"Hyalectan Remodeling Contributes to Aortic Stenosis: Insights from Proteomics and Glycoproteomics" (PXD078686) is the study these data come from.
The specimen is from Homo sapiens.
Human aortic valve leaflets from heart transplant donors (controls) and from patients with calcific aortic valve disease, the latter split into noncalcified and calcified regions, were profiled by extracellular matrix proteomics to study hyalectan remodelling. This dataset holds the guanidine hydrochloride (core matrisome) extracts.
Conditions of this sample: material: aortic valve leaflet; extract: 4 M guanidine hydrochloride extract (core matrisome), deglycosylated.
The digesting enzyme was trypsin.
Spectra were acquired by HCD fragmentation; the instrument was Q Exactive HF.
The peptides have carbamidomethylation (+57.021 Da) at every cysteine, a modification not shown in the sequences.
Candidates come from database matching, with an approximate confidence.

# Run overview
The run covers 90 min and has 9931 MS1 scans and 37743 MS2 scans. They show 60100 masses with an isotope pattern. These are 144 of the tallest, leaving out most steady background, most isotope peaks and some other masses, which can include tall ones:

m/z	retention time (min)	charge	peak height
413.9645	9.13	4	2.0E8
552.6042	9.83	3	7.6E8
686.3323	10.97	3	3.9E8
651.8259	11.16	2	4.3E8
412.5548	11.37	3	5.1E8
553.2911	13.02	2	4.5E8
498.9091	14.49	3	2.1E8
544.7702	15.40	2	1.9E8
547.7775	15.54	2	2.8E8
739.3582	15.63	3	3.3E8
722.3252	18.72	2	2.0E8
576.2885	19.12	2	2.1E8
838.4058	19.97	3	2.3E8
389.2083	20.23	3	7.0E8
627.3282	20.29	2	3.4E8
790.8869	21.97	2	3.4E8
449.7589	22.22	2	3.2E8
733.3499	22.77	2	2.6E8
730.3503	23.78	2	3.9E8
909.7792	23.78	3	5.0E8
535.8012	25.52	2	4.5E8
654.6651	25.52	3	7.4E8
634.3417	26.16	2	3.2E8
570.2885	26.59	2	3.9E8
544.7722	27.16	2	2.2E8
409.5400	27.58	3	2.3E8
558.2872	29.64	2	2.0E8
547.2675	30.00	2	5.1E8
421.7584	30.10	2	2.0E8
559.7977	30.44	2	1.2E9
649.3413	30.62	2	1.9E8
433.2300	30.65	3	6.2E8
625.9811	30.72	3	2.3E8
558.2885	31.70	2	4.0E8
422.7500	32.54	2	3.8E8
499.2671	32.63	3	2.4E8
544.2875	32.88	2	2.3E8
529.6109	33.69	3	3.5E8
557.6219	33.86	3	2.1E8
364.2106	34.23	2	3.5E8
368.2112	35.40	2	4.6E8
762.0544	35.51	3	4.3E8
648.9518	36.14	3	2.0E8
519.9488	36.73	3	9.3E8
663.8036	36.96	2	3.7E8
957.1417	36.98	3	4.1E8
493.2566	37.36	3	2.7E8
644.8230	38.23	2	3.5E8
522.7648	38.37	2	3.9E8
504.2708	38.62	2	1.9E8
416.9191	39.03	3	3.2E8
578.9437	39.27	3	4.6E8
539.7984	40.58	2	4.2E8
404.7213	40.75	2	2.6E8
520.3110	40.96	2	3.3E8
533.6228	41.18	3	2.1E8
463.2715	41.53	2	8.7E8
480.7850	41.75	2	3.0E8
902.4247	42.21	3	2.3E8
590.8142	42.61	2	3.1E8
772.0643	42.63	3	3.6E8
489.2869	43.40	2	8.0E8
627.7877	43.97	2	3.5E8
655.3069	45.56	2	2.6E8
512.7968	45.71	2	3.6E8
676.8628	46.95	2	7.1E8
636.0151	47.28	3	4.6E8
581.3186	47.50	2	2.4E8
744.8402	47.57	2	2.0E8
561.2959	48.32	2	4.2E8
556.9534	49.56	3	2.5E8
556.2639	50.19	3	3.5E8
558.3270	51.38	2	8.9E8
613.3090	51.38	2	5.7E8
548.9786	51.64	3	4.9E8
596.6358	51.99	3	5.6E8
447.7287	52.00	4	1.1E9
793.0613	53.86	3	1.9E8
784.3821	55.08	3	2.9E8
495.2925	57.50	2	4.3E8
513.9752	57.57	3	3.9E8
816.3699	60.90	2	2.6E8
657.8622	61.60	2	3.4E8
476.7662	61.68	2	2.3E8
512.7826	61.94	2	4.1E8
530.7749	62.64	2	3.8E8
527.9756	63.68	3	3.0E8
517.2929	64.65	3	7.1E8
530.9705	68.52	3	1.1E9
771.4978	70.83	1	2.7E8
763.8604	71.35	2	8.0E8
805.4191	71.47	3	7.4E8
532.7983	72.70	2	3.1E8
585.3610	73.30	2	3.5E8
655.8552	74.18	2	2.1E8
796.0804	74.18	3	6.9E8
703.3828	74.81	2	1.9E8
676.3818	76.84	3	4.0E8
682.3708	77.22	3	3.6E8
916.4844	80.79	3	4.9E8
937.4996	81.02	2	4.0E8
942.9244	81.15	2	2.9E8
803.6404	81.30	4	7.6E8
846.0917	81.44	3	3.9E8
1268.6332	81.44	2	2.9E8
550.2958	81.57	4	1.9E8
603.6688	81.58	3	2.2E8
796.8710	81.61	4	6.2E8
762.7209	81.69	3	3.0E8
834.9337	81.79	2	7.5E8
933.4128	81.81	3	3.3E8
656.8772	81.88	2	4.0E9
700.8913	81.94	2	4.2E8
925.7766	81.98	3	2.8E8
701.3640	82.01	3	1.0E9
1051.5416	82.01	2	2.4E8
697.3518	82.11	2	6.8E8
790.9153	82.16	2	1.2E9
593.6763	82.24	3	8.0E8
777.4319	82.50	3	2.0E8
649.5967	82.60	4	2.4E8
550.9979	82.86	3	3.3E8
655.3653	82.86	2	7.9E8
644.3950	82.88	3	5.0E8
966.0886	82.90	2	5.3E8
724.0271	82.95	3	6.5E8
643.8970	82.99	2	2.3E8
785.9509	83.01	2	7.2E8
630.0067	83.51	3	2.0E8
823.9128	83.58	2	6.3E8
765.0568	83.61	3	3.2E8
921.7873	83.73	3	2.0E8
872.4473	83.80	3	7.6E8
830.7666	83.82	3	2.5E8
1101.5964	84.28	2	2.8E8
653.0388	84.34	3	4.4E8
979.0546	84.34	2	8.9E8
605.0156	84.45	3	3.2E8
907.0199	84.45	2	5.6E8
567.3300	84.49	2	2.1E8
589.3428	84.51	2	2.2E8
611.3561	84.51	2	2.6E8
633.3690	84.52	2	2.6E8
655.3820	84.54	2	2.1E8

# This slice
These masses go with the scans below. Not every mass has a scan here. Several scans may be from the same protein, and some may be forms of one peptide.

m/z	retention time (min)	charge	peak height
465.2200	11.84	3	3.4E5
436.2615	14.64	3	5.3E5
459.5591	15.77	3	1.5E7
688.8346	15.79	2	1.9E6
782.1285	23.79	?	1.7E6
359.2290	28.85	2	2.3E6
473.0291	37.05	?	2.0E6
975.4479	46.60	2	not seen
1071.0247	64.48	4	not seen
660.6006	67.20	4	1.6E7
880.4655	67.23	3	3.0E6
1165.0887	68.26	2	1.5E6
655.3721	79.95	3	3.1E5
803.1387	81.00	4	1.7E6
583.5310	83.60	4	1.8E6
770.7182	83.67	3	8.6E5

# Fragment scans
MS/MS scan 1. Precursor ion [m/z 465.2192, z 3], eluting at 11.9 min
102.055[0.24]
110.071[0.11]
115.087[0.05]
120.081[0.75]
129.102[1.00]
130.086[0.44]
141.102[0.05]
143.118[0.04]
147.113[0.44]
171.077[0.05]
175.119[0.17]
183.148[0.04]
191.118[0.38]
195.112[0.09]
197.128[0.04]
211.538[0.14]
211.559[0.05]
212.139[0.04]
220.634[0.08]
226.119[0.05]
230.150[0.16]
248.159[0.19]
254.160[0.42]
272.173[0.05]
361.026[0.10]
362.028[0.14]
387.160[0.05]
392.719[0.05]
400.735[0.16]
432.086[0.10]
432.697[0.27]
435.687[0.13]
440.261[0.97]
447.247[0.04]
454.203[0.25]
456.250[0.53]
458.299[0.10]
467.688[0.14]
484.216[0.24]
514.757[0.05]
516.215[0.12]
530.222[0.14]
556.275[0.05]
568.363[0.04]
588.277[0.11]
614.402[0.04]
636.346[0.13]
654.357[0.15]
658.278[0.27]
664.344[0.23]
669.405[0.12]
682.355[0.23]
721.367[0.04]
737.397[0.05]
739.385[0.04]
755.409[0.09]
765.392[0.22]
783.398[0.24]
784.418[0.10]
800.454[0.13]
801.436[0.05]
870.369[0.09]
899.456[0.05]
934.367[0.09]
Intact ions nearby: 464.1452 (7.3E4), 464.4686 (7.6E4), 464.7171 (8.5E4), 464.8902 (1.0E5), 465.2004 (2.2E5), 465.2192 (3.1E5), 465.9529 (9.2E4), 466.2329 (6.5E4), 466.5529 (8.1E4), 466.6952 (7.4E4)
Leading candidate: AFM(+15.99)EDN(+0.98)TKPAPR
How sure: confident
Close rivals: none
Protein: Olfactomedin-like protein 1 (OLFML1, Q6UWY5)
Explained peaks:
| m/z | ion |
|---|---|
| 440.261 | y4 |
| 120.081 | immonium F |
| 254.160 | y2-H2O |
| 191.118 | a2 |
| 102.055 | immonium E |
| 175.119 | y1 |
| 669.405 | y6 |
| 588.277 | y10++ |
| 220.634 | y4++ |
| 272.173 | y2 |
| 514.757 | y9++ |
| 392.719 | y7++ |
| 899.456 | y8 |
| 556.275 | y10-CH4SO++ |
| 568.363 | y5 |

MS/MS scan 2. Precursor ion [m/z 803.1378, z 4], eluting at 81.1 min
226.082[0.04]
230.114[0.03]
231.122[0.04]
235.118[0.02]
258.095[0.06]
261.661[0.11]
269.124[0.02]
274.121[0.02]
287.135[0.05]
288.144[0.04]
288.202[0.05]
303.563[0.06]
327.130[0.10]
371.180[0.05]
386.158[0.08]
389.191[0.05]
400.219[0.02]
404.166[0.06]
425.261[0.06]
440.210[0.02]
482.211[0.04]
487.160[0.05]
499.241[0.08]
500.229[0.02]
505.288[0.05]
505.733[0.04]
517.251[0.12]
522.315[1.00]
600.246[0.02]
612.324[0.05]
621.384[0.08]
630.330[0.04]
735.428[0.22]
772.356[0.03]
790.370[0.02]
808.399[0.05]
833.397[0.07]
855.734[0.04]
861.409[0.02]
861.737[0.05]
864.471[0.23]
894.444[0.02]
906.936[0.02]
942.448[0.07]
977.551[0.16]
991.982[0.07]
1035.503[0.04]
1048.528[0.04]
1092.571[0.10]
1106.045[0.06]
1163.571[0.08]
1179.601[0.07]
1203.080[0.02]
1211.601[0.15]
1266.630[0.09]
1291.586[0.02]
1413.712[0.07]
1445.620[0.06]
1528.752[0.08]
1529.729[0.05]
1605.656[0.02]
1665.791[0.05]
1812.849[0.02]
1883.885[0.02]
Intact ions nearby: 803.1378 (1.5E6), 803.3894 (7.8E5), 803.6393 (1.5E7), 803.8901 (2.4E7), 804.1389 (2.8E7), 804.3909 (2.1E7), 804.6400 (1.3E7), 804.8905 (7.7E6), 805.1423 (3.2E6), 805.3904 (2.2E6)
Leading candidate: IN(+0.98)GTQICPNDLVAFHDFSSDLENVPHLR
How sure: fairly confident
Close rivals: none
Protein: Prolargin (PRELP, P51888)
Explained peaks:
| m/z | ion |
|---|---|
| 522.315 | y4 |
| 864.471 | y7 |
| 735.428 | y6 |
| 977.551 | y8 |
| 1211.601 | y21++ |
| 261.661 | y4++ |
| 327.130 | internal-PND |
| 1092.571 | y9 |
| 1266.630 | y11 |
| 1528.752 | y13 |
| 621.384 | y5 |
| 833.397 | y14++ |
| 942.448 | y16++ |
| 991.982 | y17++ |
| 1179.601 | y10 |
| 1413.712 | y12 |
| 425.261 | y3 |
| 1106.045 | y19++ |
| 288.202 | y2 |
| 287.135 | internal-GTQ |
| 1665.791 | y14 |
| 861.737 | y22+++ M+1 |
| 505.288 | y4-NH3 |
| 487.160 | internal-CPND |
| 1048.528 | y18++ |
| 230.114 | internal-TQ |
| 1883.885 | y16 |
| 235.118 | internal-PH |
| 440.210 | internal-PNDL |
| 274.121 | internal-IC |
| 400.219 | internal-GTQI |
| 1291.586 | y22++ |
| 861.409 | y22+++ |
| 1203.080 | y21-NH3++ |
| 269.124 | internal-GTQ-H2O |
| 906.936 | y15++ |
| 1812.849 | y15 |

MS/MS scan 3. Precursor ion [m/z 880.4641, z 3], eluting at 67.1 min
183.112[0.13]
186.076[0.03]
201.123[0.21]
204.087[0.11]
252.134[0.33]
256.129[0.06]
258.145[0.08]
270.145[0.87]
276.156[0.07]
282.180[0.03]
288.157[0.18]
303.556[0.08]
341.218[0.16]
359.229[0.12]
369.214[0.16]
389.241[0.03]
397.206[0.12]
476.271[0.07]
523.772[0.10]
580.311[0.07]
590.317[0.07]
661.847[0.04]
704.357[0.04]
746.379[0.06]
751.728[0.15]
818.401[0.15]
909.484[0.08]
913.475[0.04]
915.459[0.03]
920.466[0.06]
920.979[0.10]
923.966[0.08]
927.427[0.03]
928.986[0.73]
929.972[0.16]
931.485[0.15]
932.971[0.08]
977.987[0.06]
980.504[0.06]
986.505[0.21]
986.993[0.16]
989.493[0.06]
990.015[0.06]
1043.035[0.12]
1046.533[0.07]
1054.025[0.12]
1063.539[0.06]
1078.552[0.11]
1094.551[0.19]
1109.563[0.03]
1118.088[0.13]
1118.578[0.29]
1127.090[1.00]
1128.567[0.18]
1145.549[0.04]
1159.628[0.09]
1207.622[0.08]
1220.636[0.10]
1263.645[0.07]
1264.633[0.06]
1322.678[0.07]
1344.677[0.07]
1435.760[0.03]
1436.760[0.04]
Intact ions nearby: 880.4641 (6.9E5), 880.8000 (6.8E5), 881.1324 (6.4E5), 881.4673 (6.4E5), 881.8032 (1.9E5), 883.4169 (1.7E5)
Leading candidate: ISSVPAIN(+0.98)NRLEHLYLNNNSIEK
How sure: fairly confident
Close rivals: ISSVPAINNR(+0.98)LEHLYLNNNSIEK [doubtful]
The peaks do not settle the modification site.
Protein: Prolargin (PRELP, P51888)
Explained peaks under the best match:
| m/z | ion |
|---|---|
| 1127.090 | y19++ |
| 270.145 | b3-H2O |
| 928.986 | y15++ |
| 1118.578 | y19-NH3++ |
| 986.505 | y16++ |
| 201.123 | b2 |
| 1094.551 | y9 |
| 288.157 | b3 |
| 369.214 | b4-H2O |
| 818.401 | y7 |
| 931.485 | y8 |
| 1118.088 | y19-H2O++ |
| 183.112 | b2-H2O |
| 397.206 | internal-PAIN(+0.98) |
| 1043.035 | y17++ |
| 1078.552 | y18++ |
| 1207.622 | y10 |
| 258.145 | y2-H2O |
| 276.156 | y2 |
| 1263.645 | y22++ |
| 476.271 | y4 |
| 1344.677 | y11 |
| 590.317 | y5 |
| 920.466 | y15-NH3++ |
| 977.987 | y16-NH3++ |
| 704.357 | y6 |
| 913.475 | y8-H2O |
| 282.180 | internal-PAI |
| 389.241 | y3 |

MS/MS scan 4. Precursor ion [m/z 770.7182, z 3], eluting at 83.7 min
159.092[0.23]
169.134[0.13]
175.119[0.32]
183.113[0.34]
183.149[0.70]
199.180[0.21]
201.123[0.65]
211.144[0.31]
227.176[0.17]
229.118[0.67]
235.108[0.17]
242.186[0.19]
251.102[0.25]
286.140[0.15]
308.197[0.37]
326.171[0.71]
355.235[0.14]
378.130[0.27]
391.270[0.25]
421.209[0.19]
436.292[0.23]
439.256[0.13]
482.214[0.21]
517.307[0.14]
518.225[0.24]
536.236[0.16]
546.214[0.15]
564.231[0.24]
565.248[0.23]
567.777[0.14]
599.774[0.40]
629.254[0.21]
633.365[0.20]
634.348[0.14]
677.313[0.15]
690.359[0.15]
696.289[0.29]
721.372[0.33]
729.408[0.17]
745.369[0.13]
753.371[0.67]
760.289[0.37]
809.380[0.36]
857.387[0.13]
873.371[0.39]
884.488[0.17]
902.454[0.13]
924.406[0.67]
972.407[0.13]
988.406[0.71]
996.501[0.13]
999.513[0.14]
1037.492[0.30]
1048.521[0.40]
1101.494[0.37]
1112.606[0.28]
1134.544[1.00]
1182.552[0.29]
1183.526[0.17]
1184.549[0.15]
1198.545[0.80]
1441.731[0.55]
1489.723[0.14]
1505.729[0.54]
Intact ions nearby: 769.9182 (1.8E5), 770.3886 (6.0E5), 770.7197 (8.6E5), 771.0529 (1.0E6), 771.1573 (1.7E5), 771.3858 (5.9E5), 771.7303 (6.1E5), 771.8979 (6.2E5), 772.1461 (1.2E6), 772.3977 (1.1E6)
Leading candidate: LDGN(+0.98)YLKPPIPLDLMM(+15.99)CFR
How sure: fairly confident
Close rivals: none
Protein: Prolargin (PRELP, P51888)
Explained peaks:
| m/z | ion |
|---|---|
| 1134.544 | y9-CH4SO |
| 1198.545 | y9 |
| 326.171 | internal-PLD |
| 988.406 | y7 |
| 924.406 | y7-CH4SO |
| 229.118 | b2 |
| 753.371 | y12++ |
| 201.123 | a2 |
| 1441.731 | y12-CH4SO |
| 1505.729 | y12 |
| 599.774 | y9++ |
| 873.371 | y6 |
| 760.289 | y5 |
| 308.197 | internal-PPI |
| 1101.494 | y8 |
| 809.380 | y6-CH4SO |
| 721.372 | y12-CH4SO++ |
| 175.119 | y1 |
| 1037.492 | y8-CH4SO |
| 1112.606 | b10 |
| 564.231 | b5 |
| 436.292 | internal-LKPP |
| 629.254 | y4 |
| 482.214 | y3 |
| 633.365 | internal-PPIPLD |
| 536.236 | a5 |
| 546.214 | b5-H2O |
| 677.313 | b6 |
| 286.140 | b3 |
| 999.513 | b9 |
| 567.777 | y9-CH4SO++ |
| 439.256 | internal-IPLD |
| 902.454 | b8 |

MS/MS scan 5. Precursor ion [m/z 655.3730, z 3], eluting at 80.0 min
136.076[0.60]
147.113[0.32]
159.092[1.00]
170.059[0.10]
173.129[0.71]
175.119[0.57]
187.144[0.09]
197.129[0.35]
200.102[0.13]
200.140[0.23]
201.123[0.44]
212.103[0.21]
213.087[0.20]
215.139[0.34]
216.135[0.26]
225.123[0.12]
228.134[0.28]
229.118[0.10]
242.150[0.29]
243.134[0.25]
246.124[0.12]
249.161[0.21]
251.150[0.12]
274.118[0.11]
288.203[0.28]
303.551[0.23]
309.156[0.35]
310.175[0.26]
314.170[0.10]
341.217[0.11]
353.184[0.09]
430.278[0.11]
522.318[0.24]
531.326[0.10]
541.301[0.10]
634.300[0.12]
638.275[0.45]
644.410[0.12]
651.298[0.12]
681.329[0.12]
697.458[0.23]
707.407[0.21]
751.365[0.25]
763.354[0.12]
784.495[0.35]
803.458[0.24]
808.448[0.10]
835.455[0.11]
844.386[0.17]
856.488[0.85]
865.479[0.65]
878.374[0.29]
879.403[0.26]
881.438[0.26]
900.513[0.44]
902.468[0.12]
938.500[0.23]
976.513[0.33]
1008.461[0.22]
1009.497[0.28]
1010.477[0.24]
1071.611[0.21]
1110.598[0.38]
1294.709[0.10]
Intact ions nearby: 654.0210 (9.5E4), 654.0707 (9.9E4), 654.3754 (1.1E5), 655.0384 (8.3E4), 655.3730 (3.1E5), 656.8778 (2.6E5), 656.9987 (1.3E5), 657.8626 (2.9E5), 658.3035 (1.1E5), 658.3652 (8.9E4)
Leading candidate: KQILTLSWQGTGQVIYK at M+1
How sure: confident
Close rivals: none
Protein: Olfactomedin-like protein 1 (OLFML1, Q6UWY5)
Explained peaks:
| m/z | ion |
|---|---|
| 159.092 | immonium W |
| 865.479 | y8 |
| 136.076 | immonium Y |
| 784.495 | b7 |
| 976.513 | y9-NH3 |
| 147.113 | y1 |
| 310.175 | y2 |
| 522.318 | y4 |
| 697.458 | b6 |
| 707.407 | y6 |
| 341.217 | internal-QVI |
| 808.448 | y7 |
| 541.301 | b9-NH3++ |

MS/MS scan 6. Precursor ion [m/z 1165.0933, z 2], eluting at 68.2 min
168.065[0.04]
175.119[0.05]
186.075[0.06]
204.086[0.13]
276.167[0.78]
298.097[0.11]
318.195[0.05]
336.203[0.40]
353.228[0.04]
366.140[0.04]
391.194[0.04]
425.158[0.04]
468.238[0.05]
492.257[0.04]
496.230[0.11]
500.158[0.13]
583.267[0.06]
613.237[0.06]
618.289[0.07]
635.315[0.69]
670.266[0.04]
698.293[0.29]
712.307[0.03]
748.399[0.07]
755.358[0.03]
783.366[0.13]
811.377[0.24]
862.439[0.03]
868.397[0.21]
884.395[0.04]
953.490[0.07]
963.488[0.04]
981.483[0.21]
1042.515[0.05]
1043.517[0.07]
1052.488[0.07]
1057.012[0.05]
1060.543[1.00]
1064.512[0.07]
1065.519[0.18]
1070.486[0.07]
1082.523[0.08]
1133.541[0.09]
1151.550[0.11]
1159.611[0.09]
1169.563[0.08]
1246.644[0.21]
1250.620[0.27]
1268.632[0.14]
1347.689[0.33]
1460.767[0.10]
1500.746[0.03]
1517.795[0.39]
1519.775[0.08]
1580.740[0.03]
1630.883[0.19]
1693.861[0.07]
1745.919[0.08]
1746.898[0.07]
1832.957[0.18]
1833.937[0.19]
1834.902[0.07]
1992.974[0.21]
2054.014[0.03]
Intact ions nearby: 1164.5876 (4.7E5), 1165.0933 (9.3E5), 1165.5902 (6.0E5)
Leading candidate: unassigned

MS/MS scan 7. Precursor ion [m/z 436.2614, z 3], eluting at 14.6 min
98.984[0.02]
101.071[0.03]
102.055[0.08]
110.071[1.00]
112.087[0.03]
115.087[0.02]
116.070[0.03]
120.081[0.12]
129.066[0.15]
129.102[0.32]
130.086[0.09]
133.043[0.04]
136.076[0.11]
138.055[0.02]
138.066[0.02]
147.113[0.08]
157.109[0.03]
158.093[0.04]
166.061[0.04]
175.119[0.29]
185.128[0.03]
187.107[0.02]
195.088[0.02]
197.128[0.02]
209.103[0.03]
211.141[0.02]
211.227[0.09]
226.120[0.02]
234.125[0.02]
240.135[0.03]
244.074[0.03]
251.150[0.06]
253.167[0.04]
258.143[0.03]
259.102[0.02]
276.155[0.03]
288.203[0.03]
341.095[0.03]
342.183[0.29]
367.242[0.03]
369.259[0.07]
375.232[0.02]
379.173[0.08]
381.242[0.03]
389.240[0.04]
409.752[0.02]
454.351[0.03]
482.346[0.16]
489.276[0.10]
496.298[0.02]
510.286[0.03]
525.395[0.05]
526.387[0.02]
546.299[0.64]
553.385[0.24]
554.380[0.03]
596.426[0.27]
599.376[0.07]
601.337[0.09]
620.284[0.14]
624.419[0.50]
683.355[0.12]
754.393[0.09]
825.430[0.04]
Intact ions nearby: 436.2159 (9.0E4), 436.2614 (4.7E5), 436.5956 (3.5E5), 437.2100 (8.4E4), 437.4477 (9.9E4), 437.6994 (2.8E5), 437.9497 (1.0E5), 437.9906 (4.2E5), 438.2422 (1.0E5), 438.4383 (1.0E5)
Leading candidate: RVLIAAHGNSLR
How sure: confident
Close rivals: none
Protein: Phosphoglycerate mutase 1 (PGAM1, P18669) (or a close relative)
Explained peaks:
| m/z | ion |
|---|---|
| 110.071 | immonium H |
| 546.299 | y5 |
| 624.419 | b6 |
| 342.183 | y6++ |
| 175.119 | y1 |
| 596.426 | a6 |
| 553.385 | b5 |
| 482.346 | b4 |
| 683.355 | y6 |
| 120.081 | b2-NH3++ |
| 489.276 | y4 |
| 754.393 | y7 |
| 369.259 | b3 |
| 158.093 | y1-NH3 |
| 825.430 | y8 |
| 112.087 | immonium R-NH3 |
| 185.128 | internal-IA |
| 454.351 | a4 |
| 381.242 | b7++ |
| 157.109 | y1-H2O |
| 510.286 | b10++ |
| 288.203 | y2 |
| 209.103 | internal-AH |
| 195.088 | internal-HG |
| 259.102 | internal-GNS |
| 409.752 | b8++ |
| 375.232 | y3 |

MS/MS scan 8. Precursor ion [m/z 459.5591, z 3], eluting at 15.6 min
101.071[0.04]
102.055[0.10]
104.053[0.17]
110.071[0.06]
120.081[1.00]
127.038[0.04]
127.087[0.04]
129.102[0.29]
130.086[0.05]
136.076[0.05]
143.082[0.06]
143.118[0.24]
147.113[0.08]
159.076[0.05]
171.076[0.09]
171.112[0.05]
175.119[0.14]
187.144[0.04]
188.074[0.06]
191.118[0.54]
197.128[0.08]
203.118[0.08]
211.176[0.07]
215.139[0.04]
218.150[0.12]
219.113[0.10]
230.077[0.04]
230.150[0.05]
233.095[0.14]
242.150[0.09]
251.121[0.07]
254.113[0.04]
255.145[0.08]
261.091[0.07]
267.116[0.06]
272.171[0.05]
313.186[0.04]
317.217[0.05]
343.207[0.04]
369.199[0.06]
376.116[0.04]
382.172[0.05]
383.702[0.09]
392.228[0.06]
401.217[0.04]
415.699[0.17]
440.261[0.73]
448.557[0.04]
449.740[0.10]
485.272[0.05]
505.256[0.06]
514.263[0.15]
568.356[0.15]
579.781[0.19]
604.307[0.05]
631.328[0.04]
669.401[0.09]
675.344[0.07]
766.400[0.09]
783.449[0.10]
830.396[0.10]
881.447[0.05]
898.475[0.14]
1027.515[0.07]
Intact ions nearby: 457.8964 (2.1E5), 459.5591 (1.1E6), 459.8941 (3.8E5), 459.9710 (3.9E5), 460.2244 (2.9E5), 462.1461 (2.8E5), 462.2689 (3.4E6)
Relative to scan 1, the neutral mass is about 16.98 Da lighter. Shared peaks include that scan's y1, y2, y4, y5 and y6. Moved by the same mass, divided by the ion's charge: scan 1's y10++ to 579.781.
Leading candidate: AFMEDNTKPAPR
How sure: confident
Close rivals: none
Protein: Olfactomedin-like protein 1 (OLFML1, Q6UWY5)
Explained peaks:
| m/z | ion |
|---|---|
| 120.081 | immonium F |
| 440.261 | y4 |
| 191.118 | a2 |
| 579.781 | y10++ |
| 104.053 | immonium M |
| 568.356 | y5 |
| 514.263 | y9++ |
| 175.119 | y1 |
| 898.475 | y8 |
| 233.095 | internal-ME-CO |
| 219.113 | b2 |
| 783.449 | y7 |
| 102.055 | immonium E |
| 449.740 | y8++ |
| 669.401 | y6 |
| 255.145 | y2-NH3 |
| 1027.515 | y9 |
| 261.091 | internal-ME |
| 392.228 | y7++ |
| 505.256 | y9-H2O++ |
| 881.447 | y8-NH3 |
| 272.171 | y2 |
| 230.150 | internal-TK |
| 343.207 | y3 |
| 376.116 | internal-MED |
| 230.077 | internal-DN |

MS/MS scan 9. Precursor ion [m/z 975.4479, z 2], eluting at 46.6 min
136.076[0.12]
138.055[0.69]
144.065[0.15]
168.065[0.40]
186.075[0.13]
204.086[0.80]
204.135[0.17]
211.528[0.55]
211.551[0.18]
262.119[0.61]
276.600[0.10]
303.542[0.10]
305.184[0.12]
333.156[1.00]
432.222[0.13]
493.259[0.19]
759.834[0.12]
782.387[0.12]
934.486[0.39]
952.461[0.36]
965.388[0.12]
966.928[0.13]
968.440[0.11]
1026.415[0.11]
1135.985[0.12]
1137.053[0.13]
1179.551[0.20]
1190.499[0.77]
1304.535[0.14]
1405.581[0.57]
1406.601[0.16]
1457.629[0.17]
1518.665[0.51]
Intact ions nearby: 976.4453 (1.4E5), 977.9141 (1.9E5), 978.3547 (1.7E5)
Leading candidate: FNAVLTNPQGDYDTSTGK, carrying a sodium ion in place of a proton (+21.982 Da) at an undetermined site
How sure: fairly confident
Close rivals: none
Protein: Complement C1q subcomponent subunit C (C1QC, P02747)
Explained peaks:
| m/z | ion |
|---|---|
| 333.156 | b3 |
| 1190.499 | y11 |
| 262.119 | b2 |
| 1405.581 | y13 |
| 1518.665 | y14 |
| 1179.551 | b11 |
| 493.259 | y5 |
| 1457.629 | b13 |
| 204.135 | y2 |
| 1304.535 | y12 |
| 432.222 | b4 |
| 966.928 | precursor-NH3++ |
| 136.076 | immonium Y |
| 305.184 | y3 |
| 965.388 | y9 |
| 759.834 | y14++ |

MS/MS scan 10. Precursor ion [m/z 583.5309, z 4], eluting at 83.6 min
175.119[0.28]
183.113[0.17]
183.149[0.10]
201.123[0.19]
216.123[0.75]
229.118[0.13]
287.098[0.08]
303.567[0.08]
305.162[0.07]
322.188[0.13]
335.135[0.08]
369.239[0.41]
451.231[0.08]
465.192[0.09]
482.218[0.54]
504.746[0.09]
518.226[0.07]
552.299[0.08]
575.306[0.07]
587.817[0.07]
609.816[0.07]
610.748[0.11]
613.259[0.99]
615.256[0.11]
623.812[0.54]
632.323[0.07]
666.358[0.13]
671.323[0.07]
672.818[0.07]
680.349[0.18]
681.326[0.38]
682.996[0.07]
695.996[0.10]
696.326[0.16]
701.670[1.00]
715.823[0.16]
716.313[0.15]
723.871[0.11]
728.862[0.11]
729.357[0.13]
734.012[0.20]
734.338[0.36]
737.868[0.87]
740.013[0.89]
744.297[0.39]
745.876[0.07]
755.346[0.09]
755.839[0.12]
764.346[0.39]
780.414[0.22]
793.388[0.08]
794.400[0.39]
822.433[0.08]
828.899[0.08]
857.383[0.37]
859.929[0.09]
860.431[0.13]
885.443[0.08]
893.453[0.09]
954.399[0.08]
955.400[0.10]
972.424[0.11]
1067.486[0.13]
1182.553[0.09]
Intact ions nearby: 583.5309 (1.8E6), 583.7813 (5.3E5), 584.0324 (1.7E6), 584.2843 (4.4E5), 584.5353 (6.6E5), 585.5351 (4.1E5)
Leading candidate: no confident match

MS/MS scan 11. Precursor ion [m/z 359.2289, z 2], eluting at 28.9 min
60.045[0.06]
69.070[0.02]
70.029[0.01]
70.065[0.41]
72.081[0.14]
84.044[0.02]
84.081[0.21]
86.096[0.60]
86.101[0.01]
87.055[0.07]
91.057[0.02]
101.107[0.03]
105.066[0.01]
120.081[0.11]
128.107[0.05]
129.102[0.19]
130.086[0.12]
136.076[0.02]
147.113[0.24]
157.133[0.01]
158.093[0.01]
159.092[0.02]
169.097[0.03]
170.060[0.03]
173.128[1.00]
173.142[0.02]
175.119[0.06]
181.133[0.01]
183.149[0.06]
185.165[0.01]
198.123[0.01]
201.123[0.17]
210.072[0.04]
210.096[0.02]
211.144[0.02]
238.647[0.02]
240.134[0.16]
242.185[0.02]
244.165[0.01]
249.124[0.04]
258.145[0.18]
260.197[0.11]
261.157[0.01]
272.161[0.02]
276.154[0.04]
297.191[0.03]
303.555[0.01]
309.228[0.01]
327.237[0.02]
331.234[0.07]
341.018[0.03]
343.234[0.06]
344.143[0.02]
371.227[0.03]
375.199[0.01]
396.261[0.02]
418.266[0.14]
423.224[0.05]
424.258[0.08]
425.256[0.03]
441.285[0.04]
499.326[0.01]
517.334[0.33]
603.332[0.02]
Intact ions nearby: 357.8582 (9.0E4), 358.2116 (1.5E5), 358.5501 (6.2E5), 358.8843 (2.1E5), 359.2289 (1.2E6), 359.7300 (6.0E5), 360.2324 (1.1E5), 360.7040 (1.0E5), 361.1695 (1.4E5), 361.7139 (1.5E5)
Leading candidate: SIVSALK
How sure: confident
Close rivals: none
Protein: Complement C5 (C5, P01031)
Explained peaks:
| m/z | ion |
|---|---|
| 173.128 | a2 |
| 86.096 | immonium L/I |
| 517.334 | y5 |
| 147.113 | y1 |
| 84.081 | immonium K-NH3 |
| 129.102 | y1-H2O |
| 258.145 | internal-VSA |
| 201.123 | b2 |
| 240.134 | internal-VSA-H2O |
| 72.081 | immonium V |
| 418.266 | y4 |
| 130.086 | y1-NH3 |
| 260.197 | y2 |
| 331.234 | y3 |
| 60.045 | a1 |
| 371.227 | internal-IVSA |
| 101.107 | immonium K |
| 242.185 | y2-H2O |
| 272.161 | internal-SAL |
| 499.326 | y5-H2O |

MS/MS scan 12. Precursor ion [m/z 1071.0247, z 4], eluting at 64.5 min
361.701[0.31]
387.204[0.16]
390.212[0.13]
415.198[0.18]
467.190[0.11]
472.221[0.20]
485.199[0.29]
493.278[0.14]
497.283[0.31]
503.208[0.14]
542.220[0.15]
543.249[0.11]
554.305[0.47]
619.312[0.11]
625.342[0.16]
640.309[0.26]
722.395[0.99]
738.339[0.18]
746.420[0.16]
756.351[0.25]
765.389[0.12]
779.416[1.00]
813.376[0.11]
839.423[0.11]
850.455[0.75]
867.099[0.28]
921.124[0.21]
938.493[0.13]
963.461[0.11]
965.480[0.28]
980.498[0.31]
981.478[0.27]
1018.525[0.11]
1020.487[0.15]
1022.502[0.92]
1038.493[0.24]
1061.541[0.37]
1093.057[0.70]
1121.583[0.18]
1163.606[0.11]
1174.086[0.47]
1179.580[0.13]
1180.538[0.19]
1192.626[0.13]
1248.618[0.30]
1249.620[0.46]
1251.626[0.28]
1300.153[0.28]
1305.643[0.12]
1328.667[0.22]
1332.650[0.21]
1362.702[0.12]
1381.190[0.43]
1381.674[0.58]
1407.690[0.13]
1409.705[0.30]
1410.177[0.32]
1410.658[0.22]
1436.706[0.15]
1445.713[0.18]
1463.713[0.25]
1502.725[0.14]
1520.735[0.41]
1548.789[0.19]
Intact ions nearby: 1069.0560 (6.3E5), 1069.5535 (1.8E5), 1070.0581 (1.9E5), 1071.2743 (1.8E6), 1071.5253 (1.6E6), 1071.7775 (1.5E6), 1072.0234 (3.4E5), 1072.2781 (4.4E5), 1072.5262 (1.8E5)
Leading candidate: unassigned

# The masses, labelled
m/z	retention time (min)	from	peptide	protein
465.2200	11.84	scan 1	AFM(+15.99)EDN(+0.98)TKPAPR	OLFML1
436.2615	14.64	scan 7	RVLIAAHGNSLR	PGAM1 (or a close relative)
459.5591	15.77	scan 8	AFMEDNTKPAPR	OLFML1
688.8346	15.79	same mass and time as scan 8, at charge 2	AFMEDNTKPAPR	OLFML1
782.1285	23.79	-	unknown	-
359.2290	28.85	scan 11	SIVSALK	C5
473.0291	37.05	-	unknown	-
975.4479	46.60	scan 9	FNAVLTNPQGDYDTSTGK + a sodium ion in place of a proton (+21.982 Da) (site open)	C1QC
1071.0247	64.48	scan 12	unknown	-
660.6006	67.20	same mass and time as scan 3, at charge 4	ISSVPAIN(+0.98)NRLEHLYLNNNSIEK (site uncertain)	PRELP
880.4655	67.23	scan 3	ISSVPAIN(+0.98)NRLEHLYLNNNSIEK (site uncertain)	PRELP
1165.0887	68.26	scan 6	unknown	-
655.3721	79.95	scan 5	KQILTLSWQGTGQVIYK at M+1	OLFML1
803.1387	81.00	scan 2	IN(+0.98)GTQICPNDLVAFHDFSSDLENVPHLR	PRELP
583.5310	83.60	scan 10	unknown	-
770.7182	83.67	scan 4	LDGN(+0.98)YLKPPIPLDLMM(+15.99)CFR	PRELP

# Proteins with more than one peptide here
- Scans 1, 5 and 8: 2 peptides of Olfactomedin-like protein 1 (OLFML1, Q6UWY5). These scans cover residues 194-222 of its 402 residues.
- Scans 2, 3 and 4: 3 peptides of Prolargin (PRELP, P51888). These scans cover residues 303-353 and 357-375 of its 382 residues.